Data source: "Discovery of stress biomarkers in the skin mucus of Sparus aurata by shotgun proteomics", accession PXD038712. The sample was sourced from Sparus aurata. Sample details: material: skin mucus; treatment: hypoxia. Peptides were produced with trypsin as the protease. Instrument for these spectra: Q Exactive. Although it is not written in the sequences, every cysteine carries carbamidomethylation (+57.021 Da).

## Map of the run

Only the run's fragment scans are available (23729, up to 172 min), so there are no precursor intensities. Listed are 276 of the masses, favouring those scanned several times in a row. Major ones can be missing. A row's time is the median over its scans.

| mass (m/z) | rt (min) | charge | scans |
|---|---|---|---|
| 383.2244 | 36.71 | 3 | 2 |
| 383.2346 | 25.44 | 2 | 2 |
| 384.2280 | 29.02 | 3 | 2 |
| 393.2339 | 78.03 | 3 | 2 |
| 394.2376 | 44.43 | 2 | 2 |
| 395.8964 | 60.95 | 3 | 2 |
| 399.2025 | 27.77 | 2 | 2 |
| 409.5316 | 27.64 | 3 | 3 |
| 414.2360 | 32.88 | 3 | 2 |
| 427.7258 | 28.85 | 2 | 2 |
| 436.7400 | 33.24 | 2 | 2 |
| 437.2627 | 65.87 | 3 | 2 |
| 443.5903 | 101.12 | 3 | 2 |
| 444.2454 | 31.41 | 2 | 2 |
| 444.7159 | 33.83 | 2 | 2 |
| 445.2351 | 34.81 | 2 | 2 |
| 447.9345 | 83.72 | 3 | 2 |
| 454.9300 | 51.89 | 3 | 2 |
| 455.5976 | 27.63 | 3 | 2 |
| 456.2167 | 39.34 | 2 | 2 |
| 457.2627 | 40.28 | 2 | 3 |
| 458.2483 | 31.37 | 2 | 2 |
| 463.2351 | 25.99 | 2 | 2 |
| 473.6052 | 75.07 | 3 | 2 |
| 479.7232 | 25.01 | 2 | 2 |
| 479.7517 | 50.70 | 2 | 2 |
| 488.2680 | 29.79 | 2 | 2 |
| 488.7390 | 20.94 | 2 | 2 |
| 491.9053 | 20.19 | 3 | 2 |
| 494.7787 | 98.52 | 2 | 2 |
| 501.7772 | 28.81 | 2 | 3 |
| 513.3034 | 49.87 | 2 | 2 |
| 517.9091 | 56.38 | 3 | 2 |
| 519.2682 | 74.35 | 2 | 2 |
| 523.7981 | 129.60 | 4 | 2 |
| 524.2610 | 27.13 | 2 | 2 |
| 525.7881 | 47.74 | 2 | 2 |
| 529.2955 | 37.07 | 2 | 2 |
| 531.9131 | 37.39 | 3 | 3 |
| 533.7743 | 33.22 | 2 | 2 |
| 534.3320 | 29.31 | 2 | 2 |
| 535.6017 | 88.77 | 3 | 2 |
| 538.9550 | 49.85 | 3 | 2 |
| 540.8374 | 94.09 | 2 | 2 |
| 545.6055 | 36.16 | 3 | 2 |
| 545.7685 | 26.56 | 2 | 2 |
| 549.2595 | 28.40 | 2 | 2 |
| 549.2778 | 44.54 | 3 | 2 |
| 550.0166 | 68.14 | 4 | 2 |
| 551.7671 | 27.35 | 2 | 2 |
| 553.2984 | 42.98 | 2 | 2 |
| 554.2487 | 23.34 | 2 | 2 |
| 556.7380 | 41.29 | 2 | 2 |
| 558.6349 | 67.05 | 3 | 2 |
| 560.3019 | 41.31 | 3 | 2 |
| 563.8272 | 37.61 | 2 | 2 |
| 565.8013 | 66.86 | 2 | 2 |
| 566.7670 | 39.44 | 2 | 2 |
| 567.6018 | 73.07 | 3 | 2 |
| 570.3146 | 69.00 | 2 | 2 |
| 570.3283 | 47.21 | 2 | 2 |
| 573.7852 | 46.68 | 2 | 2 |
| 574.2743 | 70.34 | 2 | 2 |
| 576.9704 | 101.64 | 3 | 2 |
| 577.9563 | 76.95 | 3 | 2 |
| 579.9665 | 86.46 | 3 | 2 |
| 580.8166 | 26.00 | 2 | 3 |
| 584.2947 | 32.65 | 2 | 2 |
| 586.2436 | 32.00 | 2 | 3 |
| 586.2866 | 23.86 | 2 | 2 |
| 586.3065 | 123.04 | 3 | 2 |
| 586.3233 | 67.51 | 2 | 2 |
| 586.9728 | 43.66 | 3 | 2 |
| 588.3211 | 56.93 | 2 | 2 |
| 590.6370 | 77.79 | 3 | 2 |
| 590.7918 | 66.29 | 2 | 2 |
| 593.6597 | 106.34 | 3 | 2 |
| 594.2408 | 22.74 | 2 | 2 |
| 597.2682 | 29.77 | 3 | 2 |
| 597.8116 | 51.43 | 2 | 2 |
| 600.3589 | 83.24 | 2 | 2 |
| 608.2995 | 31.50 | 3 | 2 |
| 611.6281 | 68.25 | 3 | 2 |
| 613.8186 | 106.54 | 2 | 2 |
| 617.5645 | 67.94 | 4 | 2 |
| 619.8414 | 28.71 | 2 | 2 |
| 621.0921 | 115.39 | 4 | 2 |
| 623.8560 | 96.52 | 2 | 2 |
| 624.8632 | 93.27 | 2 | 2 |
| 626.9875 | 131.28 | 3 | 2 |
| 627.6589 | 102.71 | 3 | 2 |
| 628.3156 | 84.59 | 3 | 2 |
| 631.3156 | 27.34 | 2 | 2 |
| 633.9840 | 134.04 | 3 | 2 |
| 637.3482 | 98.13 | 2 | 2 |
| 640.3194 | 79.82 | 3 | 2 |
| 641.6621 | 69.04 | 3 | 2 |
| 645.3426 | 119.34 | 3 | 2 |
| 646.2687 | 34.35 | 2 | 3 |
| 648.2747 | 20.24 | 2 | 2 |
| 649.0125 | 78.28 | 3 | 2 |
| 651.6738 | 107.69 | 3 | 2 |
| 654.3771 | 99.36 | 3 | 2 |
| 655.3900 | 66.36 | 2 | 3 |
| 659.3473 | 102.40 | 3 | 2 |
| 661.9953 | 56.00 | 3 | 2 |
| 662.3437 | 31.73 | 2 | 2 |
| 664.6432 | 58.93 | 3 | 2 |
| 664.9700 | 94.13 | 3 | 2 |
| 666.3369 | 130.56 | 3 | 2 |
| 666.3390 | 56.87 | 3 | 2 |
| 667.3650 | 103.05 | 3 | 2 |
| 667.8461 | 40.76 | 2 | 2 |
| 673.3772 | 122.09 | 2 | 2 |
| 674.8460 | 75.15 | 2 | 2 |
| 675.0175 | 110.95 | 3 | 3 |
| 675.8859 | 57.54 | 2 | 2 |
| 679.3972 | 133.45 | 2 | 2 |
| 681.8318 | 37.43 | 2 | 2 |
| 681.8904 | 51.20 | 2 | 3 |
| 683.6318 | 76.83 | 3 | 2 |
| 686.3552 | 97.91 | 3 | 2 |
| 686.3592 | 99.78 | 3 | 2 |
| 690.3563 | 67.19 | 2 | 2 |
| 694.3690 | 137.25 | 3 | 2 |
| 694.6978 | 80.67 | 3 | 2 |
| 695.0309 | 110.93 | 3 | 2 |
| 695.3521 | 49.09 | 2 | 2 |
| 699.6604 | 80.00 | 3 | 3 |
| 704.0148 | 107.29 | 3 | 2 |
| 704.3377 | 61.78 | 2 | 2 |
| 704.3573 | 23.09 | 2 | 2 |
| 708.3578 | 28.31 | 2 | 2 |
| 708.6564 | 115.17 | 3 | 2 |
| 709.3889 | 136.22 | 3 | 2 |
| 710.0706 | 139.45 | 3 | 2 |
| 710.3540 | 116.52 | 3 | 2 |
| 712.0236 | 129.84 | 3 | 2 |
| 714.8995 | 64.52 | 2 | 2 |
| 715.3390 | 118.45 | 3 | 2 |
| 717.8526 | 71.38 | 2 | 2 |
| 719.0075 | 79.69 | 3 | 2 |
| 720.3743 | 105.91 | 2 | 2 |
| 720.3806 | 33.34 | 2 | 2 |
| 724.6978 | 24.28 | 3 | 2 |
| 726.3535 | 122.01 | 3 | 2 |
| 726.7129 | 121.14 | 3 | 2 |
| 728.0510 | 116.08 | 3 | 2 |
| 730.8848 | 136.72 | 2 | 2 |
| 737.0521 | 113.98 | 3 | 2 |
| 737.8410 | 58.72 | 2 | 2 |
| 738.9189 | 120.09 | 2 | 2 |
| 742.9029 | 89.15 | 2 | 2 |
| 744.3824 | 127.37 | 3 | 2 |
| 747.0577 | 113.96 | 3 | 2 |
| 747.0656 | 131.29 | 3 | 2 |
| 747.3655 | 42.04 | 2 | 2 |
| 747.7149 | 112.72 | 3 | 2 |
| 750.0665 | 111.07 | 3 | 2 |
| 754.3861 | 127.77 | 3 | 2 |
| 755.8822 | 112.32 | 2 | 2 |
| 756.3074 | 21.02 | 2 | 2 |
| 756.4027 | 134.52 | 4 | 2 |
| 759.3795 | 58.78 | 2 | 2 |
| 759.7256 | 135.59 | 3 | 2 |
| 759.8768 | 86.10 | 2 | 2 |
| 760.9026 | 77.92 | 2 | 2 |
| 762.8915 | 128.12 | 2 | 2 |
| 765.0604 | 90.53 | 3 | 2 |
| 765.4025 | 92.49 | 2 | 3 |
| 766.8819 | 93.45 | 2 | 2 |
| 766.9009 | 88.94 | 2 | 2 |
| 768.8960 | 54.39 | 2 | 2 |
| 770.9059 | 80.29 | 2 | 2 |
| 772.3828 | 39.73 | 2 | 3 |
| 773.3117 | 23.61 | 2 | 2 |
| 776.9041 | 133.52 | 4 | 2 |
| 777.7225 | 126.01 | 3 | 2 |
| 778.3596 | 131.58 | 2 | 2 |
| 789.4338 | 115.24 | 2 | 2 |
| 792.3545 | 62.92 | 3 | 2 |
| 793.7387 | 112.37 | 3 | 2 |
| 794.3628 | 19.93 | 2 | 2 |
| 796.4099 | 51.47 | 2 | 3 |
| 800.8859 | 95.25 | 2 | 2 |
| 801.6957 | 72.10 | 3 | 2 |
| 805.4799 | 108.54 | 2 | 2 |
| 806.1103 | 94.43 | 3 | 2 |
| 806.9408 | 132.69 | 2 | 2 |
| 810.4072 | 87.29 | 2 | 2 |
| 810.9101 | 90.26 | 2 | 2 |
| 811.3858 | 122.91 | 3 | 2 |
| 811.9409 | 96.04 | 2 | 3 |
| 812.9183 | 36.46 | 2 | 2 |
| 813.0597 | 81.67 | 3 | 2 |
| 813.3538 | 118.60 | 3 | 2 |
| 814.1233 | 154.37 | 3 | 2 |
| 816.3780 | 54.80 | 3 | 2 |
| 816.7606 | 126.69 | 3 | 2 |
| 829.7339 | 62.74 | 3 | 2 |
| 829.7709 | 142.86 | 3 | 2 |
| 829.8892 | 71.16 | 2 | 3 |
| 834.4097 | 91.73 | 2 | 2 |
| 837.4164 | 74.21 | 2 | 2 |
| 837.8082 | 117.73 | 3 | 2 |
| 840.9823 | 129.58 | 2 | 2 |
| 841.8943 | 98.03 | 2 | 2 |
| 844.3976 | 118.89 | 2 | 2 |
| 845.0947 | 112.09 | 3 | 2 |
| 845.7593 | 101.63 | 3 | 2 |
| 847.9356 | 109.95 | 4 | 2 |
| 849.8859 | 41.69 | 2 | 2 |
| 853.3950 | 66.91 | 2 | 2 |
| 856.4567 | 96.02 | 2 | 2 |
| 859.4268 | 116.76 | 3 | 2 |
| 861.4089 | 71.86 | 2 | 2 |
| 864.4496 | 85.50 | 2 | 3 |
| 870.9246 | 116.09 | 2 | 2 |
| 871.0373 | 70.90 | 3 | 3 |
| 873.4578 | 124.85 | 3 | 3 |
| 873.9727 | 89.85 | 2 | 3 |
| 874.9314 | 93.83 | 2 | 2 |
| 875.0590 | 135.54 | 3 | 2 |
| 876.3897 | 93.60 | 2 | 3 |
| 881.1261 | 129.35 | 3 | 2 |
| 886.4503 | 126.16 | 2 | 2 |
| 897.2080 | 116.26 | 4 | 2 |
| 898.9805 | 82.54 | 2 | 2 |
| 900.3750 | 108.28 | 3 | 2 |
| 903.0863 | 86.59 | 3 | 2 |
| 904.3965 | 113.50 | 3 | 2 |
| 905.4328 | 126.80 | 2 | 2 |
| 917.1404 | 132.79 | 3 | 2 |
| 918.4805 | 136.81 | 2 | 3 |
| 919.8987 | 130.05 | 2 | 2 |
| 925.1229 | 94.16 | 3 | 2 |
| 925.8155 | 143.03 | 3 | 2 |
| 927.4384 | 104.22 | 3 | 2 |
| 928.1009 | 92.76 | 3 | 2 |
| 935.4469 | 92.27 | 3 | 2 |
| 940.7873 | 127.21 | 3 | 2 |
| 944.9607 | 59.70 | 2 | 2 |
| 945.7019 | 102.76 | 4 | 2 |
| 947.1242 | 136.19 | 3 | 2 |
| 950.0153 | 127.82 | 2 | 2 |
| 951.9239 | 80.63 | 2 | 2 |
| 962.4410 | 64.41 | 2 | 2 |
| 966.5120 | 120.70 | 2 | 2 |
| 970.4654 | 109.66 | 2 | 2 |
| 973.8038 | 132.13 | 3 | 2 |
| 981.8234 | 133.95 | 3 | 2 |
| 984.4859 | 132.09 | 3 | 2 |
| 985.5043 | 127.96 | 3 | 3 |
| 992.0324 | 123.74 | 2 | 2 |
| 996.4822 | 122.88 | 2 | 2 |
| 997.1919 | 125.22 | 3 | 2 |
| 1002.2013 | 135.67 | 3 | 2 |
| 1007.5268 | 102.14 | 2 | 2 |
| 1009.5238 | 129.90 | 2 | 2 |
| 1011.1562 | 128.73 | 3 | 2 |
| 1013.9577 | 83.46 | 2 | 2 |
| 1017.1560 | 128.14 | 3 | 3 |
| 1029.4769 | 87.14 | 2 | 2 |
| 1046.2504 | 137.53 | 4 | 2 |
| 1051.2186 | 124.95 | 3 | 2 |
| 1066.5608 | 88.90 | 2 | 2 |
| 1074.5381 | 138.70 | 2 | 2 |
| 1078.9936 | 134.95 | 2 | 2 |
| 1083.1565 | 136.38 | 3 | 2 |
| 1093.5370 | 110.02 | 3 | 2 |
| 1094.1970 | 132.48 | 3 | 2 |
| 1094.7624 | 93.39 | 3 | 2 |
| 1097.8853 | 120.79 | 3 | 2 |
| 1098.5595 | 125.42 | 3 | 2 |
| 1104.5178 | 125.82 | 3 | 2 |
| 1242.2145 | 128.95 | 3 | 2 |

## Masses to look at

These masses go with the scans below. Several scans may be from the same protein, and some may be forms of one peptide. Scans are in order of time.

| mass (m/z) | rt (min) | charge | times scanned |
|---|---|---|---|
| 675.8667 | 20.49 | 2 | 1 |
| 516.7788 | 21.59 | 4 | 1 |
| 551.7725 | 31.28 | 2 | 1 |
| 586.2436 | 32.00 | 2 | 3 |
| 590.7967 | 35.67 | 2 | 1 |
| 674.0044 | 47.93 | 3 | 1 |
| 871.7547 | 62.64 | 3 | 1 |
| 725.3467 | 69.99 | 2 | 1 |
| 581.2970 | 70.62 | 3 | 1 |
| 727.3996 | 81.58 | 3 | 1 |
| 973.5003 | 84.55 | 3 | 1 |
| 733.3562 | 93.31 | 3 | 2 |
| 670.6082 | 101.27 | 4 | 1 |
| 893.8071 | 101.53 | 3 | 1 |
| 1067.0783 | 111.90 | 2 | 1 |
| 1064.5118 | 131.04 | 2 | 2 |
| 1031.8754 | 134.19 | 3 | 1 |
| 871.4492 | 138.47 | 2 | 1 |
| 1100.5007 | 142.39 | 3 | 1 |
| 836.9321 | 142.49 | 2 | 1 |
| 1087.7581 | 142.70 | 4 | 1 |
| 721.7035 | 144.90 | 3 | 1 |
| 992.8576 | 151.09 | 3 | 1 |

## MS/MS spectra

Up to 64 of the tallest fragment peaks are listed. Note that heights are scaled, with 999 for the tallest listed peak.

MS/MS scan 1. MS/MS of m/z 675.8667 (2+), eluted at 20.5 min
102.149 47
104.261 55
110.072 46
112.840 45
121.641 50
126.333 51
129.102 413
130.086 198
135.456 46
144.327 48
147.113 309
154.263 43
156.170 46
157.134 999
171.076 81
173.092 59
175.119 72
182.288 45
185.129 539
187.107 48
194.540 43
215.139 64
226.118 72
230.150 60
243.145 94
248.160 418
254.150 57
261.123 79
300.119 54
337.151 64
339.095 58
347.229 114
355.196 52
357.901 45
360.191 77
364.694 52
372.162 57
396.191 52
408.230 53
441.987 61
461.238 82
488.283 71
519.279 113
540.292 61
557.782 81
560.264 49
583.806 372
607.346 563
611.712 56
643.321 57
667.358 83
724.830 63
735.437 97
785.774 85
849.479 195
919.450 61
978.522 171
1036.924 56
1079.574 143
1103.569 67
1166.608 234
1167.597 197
Interpreted peaks: y1-H2O = 129.102 | y1-NH3 = 130.086 | y1 = 147.113 | a2 = 157.134 | b2 = 185.129 | y2-H2O = 230.150 | int NK = 243.145 | y2 = 248.160 | b3-H2O = 254.150 | int PY = 261.123 | y3 = 347.229 | b4-H2O = 355.196 | int PYV = 360.191 | int PYVT = 461.238 | int KPYV = 488.283 | y9²⁺ = 540.292 | y10²⁺ = 583.806 | y5 = 607.346 | parent-NH3²⁺ = 667.358 | y6 = 735.437 | y7 = 849.479 | y8 = 978.522 | y9 = 1079.574 | b10 = 1103.569 | y10 = 1166.608
Possible peptides:
1. ALSTENKPYVTK (almost certain)

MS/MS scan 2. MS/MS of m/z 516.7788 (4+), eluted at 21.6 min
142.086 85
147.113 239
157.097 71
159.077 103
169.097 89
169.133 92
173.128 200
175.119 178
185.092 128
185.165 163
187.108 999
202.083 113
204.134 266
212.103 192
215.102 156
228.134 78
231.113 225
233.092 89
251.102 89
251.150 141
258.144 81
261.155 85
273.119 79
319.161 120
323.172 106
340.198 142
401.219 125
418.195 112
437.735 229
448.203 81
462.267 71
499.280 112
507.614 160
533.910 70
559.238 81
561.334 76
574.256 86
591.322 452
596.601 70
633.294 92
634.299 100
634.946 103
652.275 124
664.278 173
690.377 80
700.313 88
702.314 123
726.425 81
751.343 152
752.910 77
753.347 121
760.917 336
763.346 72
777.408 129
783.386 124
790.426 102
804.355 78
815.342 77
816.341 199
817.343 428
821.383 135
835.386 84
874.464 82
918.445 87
Interpreted peaks: b2 = 159.077 | y1 = 175.119 | y7²⁺ = 401.219 | y9²⁺ = 499.280 | y14³⁺ = 507.614 | y11²⁺ = 591.322 | y14²⁺ = 760.917
Possible peptides:
1. ASLNSAPNKPSPVPTNTGRR (highly likely)
Apparently also in the isolation window: YDSTHGRYHGEVSEEDGK/4 at m/z 517.23, with y1 = 147.113 | y2 = 204.134 | y3 = 319.161 | y4 = 448.203 | y6 = 664.278 | y7 = 763.346

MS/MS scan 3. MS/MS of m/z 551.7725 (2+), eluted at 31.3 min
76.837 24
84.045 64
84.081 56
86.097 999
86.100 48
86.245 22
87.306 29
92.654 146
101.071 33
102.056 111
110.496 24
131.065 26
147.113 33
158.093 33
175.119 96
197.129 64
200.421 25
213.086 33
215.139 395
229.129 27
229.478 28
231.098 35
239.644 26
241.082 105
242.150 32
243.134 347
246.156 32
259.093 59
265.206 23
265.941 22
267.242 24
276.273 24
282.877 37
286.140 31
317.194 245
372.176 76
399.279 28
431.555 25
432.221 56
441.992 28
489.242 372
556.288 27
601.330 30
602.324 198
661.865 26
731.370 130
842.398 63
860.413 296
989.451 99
Interpreted peaks: imm(E-H2O) = 84.045 | imm(L/I) = 86.097 | imm(E) = 102.056 | y1-NH3 = 158.093 | y1 = 175.119 | a2 = 215.139 | y2-NH3 = 229.129 | int EE-CO = 231.098 | int EE-H2O = 241.082 | b2 = 243.134 | y2 = 246.156 | int EE = 259.093 | int LGD = 286.140 | y3 = 317.194 | b3 = 372.176 | y4 = 432.221 | y5 = 489.242 | y6 = 602.324 | y7 = 731.370 | y8-H2O = 842.398 | y8 = 860.413 | y9 = 989.451
Possible peptides:
1. IEEELGDAAR (almost certain)

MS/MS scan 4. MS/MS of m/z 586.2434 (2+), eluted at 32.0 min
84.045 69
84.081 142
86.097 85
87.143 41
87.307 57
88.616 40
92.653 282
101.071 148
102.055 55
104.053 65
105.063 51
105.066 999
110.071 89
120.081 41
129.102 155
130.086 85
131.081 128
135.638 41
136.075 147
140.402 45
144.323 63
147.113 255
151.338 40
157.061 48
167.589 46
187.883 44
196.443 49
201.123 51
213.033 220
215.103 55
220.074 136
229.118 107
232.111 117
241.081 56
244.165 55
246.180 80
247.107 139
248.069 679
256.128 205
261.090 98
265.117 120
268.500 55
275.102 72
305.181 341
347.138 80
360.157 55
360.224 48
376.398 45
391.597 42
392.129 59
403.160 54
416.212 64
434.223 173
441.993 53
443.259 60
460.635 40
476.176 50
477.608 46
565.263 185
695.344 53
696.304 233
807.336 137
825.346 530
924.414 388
Interpreted peaks: imm(E-H2O) = 84.045 | imm(K-NH3) = 84.081 | imm(E) = 102.055 | imm(M) = 104.053 | y1-H2O = 129.102 | y1-NH3 = 130.086 | y1 = 147.113 | int VE-CO = 201.123 | a2 = 220.074 | int VE = 229.118 | b2 = 248.069 | int EM = 261.090 | y3 = 305.181 | b3 = 347.138 | int VEM = 360.157 | int EMM = 392.129 | y4-H2O = 416.212 | y4 = 434.223 | b4 = 476.176 | y5 = 565.263 | y6 = 696.304 | y7-H2O = 807.336 | y7 = 825.346 | y8 = 924.414
Possible peptides:
1. SCVEMMEGTK (almost certain)

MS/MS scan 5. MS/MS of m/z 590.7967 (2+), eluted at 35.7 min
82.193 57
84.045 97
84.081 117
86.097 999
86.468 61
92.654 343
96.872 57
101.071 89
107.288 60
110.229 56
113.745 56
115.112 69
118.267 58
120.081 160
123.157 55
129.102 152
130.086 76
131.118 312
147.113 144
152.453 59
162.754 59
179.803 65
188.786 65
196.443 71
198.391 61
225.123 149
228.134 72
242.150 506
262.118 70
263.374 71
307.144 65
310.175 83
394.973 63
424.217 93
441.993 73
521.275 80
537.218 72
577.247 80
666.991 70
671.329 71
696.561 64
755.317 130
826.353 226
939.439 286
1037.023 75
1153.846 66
Interpreted peaks: imm(E-H2O) = 84.045 | imm(K-NH3) = 84.081 | imm(L/I) = 86.097 | imm(Q) = 101.071 | y1-H2O = 129.102 | y1-NH3 = 130.086 | y1 = 147.113 | b2-NH3 = 225.123 | b2 = 242.150 | y2 = 310.175 | y3 = 424.217 | y6 = 755.317 | y7 = 826.353 | y8 = 939.439
Possible peptides:
1. LQIASDENYK (almost certain)

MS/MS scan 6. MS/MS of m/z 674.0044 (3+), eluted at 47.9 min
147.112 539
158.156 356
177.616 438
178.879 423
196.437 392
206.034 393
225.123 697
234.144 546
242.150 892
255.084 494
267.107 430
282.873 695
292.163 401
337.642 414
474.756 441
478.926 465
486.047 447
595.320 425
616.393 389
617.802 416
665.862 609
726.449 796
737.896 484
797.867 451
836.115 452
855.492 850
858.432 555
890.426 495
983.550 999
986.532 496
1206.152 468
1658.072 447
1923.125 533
Interpreted peaks: y1 = 147.112 | b2-NH3 = 225.123 | b2 = 242.150 | y14²⁺ = 797.867 | y8 = 858.432 | y9 = 986.532
Possible peptides:
1. LQIASDENYKDPSNLQGK (highly likely)

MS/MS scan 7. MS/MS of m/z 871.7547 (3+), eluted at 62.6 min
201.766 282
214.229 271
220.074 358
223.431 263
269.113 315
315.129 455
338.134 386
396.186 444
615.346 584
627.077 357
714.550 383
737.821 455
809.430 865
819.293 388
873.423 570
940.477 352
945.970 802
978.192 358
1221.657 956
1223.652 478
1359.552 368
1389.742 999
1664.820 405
Interpreted peaks: b4-H2O = 315.129 | y6 = 615.346 | y9 = 940.477 | y19²⁺ = 945.970 | y12 = 1221.657 | y14 = 1389.742 | y17 = 1664.820
Possible peptides:
1. SSASVYQPEMGSPAPAITSHPGVTNK (about even)

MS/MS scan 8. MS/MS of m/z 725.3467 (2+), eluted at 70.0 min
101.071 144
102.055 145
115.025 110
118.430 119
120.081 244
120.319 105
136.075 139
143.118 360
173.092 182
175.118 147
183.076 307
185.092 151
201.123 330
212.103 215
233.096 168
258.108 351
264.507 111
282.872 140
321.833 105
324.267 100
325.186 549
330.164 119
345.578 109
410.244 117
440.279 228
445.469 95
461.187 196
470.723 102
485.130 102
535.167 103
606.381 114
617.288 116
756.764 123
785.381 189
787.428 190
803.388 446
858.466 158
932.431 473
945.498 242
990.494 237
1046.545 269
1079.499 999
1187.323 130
Interpreted peaks: a1 = 102.055 | imm(F) = 120.081 | a2 = 173.092 | b2-H2O = 183.076 | int PS = 185.092 | b3 = 258.108 | y4 = 461.187 | y5 = 617.288 | y7-H2O = 785.381 | y7 = 803.388 | y8 = 932.431 | y9 = 1079.499
Possible peptides:
1. EAGIFESVRPSEE (almost certain)

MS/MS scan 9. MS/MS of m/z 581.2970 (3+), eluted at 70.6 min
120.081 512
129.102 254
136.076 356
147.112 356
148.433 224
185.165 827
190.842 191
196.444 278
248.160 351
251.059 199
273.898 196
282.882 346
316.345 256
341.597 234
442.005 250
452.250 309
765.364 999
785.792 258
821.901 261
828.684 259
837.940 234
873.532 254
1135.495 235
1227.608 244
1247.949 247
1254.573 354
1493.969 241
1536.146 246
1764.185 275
Interpreted peaks: imm(F) = 120.081 | y1-H2O = 129.102 | imm(Y) = 136.076 | y1 = 147.112 | a2 = 185.165 | y2 = 248.160 | y4 = 452.250 | y13²⁺ = 765.364 | y14²⁺ = 821.901
Possible peptides:
1. VIDYNGERTLEGFTK (highly likely)

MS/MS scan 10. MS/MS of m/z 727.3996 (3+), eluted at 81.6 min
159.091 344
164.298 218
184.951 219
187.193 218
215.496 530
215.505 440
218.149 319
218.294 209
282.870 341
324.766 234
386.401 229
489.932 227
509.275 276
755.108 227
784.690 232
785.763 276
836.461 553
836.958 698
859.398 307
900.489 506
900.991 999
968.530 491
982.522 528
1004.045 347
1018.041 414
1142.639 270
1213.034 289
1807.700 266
Interpreted peaks: y2 = 218.149 | y4 = 509.275 | y7 = 836.461 | b15²⁺ = 900.489 | b15²⁺ iso1 = 900.991 | y17-NH3²⁺ = 1004.045
Possible peptides:
1. RIQTYLQSTRPIVDQYAK (about even)

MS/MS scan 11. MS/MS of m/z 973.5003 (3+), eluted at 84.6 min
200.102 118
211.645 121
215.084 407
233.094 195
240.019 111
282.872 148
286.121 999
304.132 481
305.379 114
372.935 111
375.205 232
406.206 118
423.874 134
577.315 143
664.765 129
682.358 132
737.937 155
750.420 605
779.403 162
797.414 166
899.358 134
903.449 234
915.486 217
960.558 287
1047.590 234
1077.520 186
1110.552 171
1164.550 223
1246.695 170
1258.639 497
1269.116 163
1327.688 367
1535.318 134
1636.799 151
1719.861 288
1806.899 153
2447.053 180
Interpreted peaks: int AQ = 200.102 | b2-H2O = 215.084 | b2 = 233.094 | b3-H2O = 286.121 | b3 = 304.132 | b7-H2O = 682.358 | y6 = 750.420 | y8 = 960.558 | y9 = 1047.590 | y11 = 1246.695 | y24²⁺ = 1258.639 | y16 = 1719.861 | y17 = 1806.899
Possible peptides:
1. MTAVPSLGQQVSPSSSDAQSPLPLQQHK (highly likely)

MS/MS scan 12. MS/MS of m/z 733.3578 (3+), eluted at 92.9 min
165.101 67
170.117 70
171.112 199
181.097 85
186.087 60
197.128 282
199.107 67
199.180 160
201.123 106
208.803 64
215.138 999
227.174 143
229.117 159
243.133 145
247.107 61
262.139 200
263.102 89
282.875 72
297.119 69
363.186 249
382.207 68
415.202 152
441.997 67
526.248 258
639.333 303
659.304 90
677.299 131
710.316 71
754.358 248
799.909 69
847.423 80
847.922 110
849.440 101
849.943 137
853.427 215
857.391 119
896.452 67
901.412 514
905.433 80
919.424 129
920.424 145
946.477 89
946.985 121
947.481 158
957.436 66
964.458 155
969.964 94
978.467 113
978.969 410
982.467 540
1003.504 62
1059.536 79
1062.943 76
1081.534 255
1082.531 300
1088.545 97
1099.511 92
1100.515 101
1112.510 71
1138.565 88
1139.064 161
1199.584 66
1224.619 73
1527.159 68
Interpreted peaks: int PT-CO = 171.112 | int PT-H2O = 181.097 | int PT = 199.107 | int TV = 201.123 | a2 = 215.138 | int VE = 229.117 | b2 = 243.133 | y2 = 262.139 | int FD = 263.102 | y3 = 363.186 | int SRGN = 415.202 | y4 = 526.248 | y5 = 639.333 | y6 = 754.358 | y15²⁺ = 847.423 | y15²⁺ iso1 = 847.922 | y7 = 853.427 | b8-H2O = 901.412 | b8 = 919.424 | b8 iso1 = 920.424 | y8-H2O = 964.458 | y17²⁺ = 978.467 | y8 = 982.467 | y9 = 1081.534 | y9 iso1 = 1082.531 | b10-H2O = 1099.511 | b10-H2O iso1 = 1100.515
Possible peptides:
1. EIFDSRGNPTVEVDLYTDK (almost certain)

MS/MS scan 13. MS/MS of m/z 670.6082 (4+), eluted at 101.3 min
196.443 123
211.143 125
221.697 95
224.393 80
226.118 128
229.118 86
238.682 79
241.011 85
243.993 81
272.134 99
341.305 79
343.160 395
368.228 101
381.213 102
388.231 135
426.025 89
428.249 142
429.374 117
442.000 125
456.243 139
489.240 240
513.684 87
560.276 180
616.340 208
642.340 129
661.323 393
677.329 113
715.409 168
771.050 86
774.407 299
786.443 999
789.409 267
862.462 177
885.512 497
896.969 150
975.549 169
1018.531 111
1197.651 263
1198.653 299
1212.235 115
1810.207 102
Interpreted peaks: y4 = 489.240 | y5 = 560.276 | b6 = 642.340 | y6 = 661.323 | y7 = 774.407 | b7 = 789.409 | y11 = 1197.651 | y11 iso1 = 1198.653
Possible peptides:
1. VGKDELFVLEQSHPQVVLTAANER (highly likely)

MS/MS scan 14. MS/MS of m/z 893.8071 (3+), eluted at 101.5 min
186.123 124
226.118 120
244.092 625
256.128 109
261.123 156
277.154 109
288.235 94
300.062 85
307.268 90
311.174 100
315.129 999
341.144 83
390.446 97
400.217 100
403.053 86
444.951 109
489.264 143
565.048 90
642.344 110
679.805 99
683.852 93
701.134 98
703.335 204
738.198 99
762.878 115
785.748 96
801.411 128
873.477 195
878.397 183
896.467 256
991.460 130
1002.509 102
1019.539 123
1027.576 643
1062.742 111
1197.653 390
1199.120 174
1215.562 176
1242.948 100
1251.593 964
Interpreted peaks: b5-H2O²⁺ = 256.128 | b4 = 400.217 | b6 = 642.344 | y8 = 873.477 | y16²⁺ = 896.467 | y18²⁺ = 1019.539 | y11 = 1197.653
Possible peptides:
1. VGKDELFVLEQSHPQVVLTAANER (about even)

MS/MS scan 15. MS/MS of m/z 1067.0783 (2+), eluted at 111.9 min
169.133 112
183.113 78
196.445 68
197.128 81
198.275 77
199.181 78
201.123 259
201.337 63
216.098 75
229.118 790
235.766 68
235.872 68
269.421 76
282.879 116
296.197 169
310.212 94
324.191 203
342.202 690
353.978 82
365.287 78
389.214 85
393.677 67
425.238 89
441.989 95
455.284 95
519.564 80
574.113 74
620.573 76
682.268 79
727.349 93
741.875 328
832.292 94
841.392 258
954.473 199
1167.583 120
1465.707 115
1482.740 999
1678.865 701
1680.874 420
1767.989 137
Interpreted peaks: int PV-CO = 169.133 | int PV = 197.128 | a2 = 201.123 | b2 = 229.118 | int LPV = 310.212 | b3-H2O = 324.191 | b3 = 342.202 | y4 = 389.214 | b4 = 455.284 | y8 = 727.349 | y15²⁺ = 741.875 | y9 = 841.392 | y10 = 954.473 | y12 = 1167.583 | y15-NH3 = 1465.707 | y15 = 1482.740 | y17 = 1678.865
Possible peptides:
1. EVILPVPAFNVINGGSHAGNK (highly likely)

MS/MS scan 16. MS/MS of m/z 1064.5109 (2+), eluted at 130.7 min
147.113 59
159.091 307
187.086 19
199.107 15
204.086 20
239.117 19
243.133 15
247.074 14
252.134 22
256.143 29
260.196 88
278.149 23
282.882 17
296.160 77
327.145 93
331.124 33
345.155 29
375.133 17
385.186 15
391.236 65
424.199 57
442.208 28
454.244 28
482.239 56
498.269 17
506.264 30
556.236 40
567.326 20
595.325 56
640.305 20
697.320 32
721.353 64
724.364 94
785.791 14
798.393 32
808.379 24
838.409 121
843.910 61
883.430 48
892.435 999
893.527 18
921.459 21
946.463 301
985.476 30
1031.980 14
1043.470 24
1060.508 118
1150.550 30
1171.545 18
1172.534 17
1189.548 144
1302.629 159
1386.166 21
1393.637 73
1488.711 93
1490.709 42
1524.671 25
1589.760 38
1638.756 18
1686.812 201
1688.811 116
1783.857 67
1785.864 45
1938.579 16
Interpreted peaks: y1 = 147.113 | imm(W) = 159.091 | int PT = 199.107 | int LE = 243.133 | int PPT-H2O = 278.149 | int PPT = 296.160 | b3-H2O = 327.145 | b3 = 345.155 | int PTW = 385.186 | y3 = 391.236 | b4-H2O = 424.199 | b4 = 442.208 | int WPPT = 482.239 | int PTWL = 498.269 | y4 = 506.264 | int PR(cit)GED = 556.236 | int PPTWL = 595.325 | b6 = 640.305 | int PPTWLE = 724.364 | b7-H2O = 808.379 | y14²⁺ = 843.910 | y15-H2O²⁺ = 883.430 | y15²⁺ = 892.435 | b8-H2O = 921.459 | y8 = 946.463 | y16²⁺ = 985.476 | y9-NH3 = 1043.470 | y9 = 1060.508 | y10-H2O = 1171.545 | y10 = 1189.548 | y11 = 1302.629 | y12 = 1488.711 | y13 = 1589.760 | y14 = 1686.812 | y15 = 1783.857
Possible peptides:
1. ASWPPTWLENPR(cit)GEDIMK (highly likely)

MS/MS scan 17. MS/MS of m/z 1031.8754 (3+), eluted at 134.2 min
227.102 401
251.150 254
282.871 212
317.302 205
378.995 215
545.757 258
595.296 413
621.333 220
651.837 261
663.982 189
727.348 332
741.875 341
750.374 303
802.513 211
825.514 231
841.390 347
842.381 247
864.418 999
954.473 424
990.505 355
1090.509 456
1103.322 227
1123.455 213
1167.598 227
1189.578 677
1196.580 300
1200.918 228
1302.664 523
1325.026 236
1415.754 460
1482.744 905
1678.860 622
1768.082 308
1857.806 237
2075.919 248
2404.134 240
Against scan 15, this peptide measures about 960.46 Da heavier. The peaks in common include that scan's y8, y9, y10, y12, y15, y15²⁺ and y17. Shifted by that mass: that scan's b2 to 1189.578 (b11 here), b3 to 1302.664 (b12 here), b4 to 1415.754 (b13 here).
Interpreted peaks: int PE = 227.102 | b2 = 251.150 | b10²⁺ = 545.757 | b11²⁺ = 595.296 | b6 = 621.333 | b12²⁺ = 651.837 | y8 = 727.348 | y15²⁺ = 741.875 | b7 = 750.374 | y9 = 841.390 | b8 = 864.418 | y10 = 954.473 | b10 = 1090.509 | y12 = 1167.598 | b11 = 1189.578 | b12 = 1302.664 | b13 = 1415.754 | y15 = 1482.744 | y17 = 1678.860
Possible peptides:
1. HIADLAENPEVILPVPAFNVINGGSHAGNK (highly likely)

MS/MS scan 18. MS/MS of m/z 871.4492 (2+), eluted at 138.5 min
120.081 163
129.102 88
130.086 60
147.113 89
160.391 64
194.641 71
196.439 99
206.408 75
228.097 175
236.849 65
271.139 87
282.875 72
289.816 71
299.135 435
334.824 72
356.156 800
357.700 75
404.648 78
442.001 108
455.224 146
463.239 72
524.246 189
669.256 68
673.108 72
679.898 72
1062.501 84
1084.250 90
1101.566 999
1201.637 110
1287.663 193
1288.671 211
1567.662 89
Interpreted peaks: b2 = 228.097 | a3 = 271.139 | b3 = 299.135 | b4 = 356.156 | b5 = 455.224 | b6-H2O = 524.246 | y9 = 1101.566 | y11 = 1287.663 | y11 iso1 = 1288.671
Possible peptides:
1. (ac)-ANAGVSVPSLWTEVNR (highly likely)

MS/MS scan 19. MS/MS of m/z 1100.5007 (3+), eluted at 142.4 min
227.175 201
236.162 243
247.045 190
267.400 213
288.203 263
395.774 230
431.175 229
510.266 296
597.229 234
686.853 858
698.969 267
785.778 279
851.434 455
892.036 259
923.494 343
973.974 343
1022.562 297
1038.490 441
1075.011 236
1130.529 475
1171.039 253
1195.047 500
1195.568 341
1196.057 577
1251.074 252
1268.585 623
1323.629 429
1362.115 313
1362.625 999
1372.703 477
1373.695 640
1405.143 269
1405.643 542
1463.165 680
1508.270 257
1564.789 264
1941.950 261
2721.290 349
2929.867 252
Interpreted peaks: y2 = 288.203 | y11²⁺ = 686.853 | y14²⁺ = 851.434 | y19²⁺ = 1130.529 | y20²⁺ = 1195.047 | y21²⁺ = 1268.585 | y11 = 1372.703 | y23²⁺ = 1405.143 | y23²⁺ iso1 = 1405.643
Possible peptides:
1. ASAFNSWFENAEEDLTDPVRCNSLEEIR (highly likely)

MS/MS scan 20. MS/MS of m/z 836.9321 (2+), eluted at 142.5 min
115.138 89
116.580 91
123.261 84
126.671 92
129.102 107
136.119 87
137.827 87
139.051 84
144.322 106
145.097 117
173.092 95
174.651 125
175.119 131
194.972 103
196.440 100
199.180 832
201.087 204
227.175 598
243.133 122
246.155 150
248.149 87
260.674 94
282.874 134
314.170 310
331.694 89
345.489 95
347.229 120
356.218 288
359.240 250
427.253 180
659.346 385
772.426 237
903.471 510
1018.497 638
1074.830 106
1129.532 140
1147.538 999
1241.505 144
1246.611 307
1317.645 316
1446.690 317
Interpreted peaks: int EA-CO = 173.092 | y1 = 175.119 | a2 = 199.180 | int EA = 201.087 | b2 = 227.175 | int LE = 243.133 | y2 = 246.155 | int LEA = 314.170 | b3 = 356.218 | y3 = 359.240 | b4 = 427.253 | y6 = 659.346 | y7 = 772.426 | y8 = 903.471 | y9 = 1018.497 | y10-H2O = 1129.532 | y10 = 1147.538 | y11 = 1246.611 | y12 = 1317.645 | y13 = 1446.690
Possible peptides:
1. LLEAVEDMLANDIAR (almost certain)

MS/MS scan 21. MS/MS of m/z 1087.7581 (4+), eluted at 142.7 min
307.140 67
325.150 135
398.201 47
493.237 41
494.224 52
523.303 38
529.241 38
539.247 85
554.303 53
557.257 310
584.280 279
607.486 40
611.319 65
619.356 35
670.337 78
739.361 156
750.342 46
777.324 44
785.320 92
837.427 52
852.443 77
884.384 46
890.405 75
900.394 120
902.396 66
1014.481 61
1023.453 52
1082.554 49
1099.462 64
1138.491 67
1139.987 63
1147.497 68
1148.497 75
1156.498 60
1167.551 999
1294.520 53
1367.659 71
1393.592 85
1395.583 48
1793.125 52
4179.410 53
Interpreted peaks: y4 = 554.303 | int PGSTVD = 557.257 | y10²⁺ = 584.280 | y5 = 611.319 | b6-NH3 = 785.320 | b7-NH3 = 884.384 | y7 = 900.394 | b8 = 1014.481 | b27³⁺ = 1023.453 | b19-H2O²⁺ = 1147.497 | b19²⁺ = 1156.498 | y10 = 1167.551 | y12 = 1367.659
Possible peptides:
1. QSRN(deam)WEVLDDLQHPDMCSVPGSTVDLSIPGICEGYLMK (about even)
2. QSR(cit)NWEVLDDLQHPDMCSVPGSTVDLSIPGICEGYLMK (less likely)

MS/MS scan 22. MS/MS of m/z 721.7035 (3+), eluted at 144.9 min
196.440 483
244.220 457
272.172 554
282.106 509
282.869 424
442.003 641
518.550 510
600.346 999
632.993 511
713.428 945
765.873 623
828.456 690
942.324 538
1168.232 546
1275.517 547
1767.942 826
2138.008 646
Interpreted peaks: y2 = 272.172 | y5 = 600.346 | y6 = 713.428 | y7 = 828.456
Possible peptides:
1. LFEAEEQDLFLDIQSLPR (about even)

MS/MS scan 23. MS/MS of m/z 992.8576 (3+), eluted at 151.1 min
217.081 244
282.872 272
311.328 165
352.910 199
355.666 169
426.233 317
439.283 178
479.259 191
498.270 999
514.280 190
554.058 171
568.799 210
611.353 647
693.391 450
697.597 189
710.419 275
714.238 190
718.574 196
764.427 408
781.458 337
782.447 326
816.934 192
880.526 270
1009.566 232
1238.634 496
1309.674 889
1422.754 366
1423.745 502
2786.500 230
Interpreted peaks: int SE = 217.081 | b5 = 426.233 | b6-H2O = 479.259 | y4 = 498.270 | y5 = 611.353 | b8-H2O = 693.391 | y6 = 710.419 | b9-H2O = 764.427 | y7 = 781.458 | b9 = 782.447 | y8 = 880.526 | y9 = 1009.566 | y11 = 1238.634 | y12 = 1309.674 | y13 = 1422.754
Possible peptides:
1. TGPAVATLAGVSEAESLIADNEVAVIGFFK (highly likely)

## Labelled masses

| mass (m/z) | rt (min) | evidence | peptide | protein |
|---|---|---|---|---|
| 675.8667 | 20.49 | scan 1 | ALSTENKPYVTK | SPTAN1 |
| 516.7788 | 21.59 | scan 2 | ASLNSAPNKPSPVPTNTGRR | Oxysterol-binding protein (A0A671TYZ2) |
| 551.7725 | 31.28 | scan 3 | IEEELGDAAR | eno1b |
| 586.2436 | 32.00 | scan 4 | SCVEMMEGTK | B30.2/SPRY domain-containing protein (A0A671Y2X0) |
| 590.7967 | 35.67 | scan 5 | LQIASDENYK | SPTAN1 |
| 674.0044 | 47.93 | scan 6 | LQIASDENYKDPSNLQGK | SPTAN1 |
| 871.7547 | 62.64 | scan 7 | SSASVYQPEMGSPAPAITSHPGVTNK (uncertain) | Oxysterol-binding protein (A0A671TYZ2), if the peptide is right |
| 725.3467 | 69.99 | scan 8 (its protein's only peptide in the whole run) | EAGIFESVRPSEE | COX6c1 (rests on one peptide) |
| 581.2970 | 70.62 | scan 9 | VIDYNGERTLEGFTK | P4HB |
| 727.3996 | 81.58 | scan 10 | RIQTYLQSTRPIVDQYAK (uncertain) | CMPK1, if the peptide is right |
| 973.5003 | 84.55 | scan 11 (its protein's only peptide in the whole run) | MTAVPSLGQQVSPSSSDAQSPLPLQQHK | UBAP2L (rests on one peptide) |
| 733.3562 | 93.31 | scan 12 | EIFDSRGNPTVEVDLYTDK | eno1b |
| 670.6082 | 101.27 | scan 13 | VGKDELFVLEQSHPQVVLTAANER | FSCN1 |
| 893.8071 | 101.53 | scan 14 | VGKDELFVLEQSHPQVVLTAANER (uncertain) | FSCN1, if the peptide is right |
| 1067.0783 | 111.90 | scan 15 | EVILPVPAFNVINGGSHAGNK | eno1b |
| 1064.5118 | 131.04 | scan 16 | ASWPPTWLENPR(cit)GEDIMK | Glutathione S-transferase rho (A0A671U158) |
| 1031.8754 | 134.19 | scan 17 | HIADLAENPEVILPVPAFNVINGGSHAGNK | eno1b |
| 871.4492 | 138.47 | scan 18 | (ac)-ANAGVSVPSLWTEVNR | SRP72 |
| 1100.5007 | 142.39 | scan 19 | ASAFNSWFENAEEDLTDPVRCNSLEEIR | SPTAN1 |
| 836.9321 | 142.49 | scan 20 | LLEAVEDMLANDIAR | EHD1 |
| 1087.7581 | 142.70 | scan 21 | QSRN(deam)WEVLDDLQHPDMCSVPGSTVDLSIPGICEGYLMK (only a guess) | Oxysterol-binding protein (A0A671TYZ2), if the peptide is right |
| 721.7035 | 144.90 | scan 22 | LFEAEEQDLFLDIQSLPR (uncertain) | EHD1, if the peptide is right |
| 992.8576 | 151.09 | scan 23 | TGPAVATLAGVSEAESLIADNEVAVIGFFK | P4HB |

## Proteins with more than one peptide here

- Scans 1, 5, 6 and 19: 4 peptides of Spectrin alpha chain, non-erythrocytic 1 (SPTAN1, A0A671Y1M2). These scans cover residues 64-81, 2088-2115 and 2424-2435 of its 2481 residues.
- Scans 3, 12, 15 and 17: 4 peptides of phosphopyruvate hydratase (eno1b, A0A671XLL4). These scans cover residues 17-35, 140-169 and 420-429 of its 441 residues.
- Scans 9 and 23: 2 peptides of Protein disulfide-isomerase (P4HB, A0A671TLY7). These scans cover residues 131-160 and 452-466 of its 513 residues.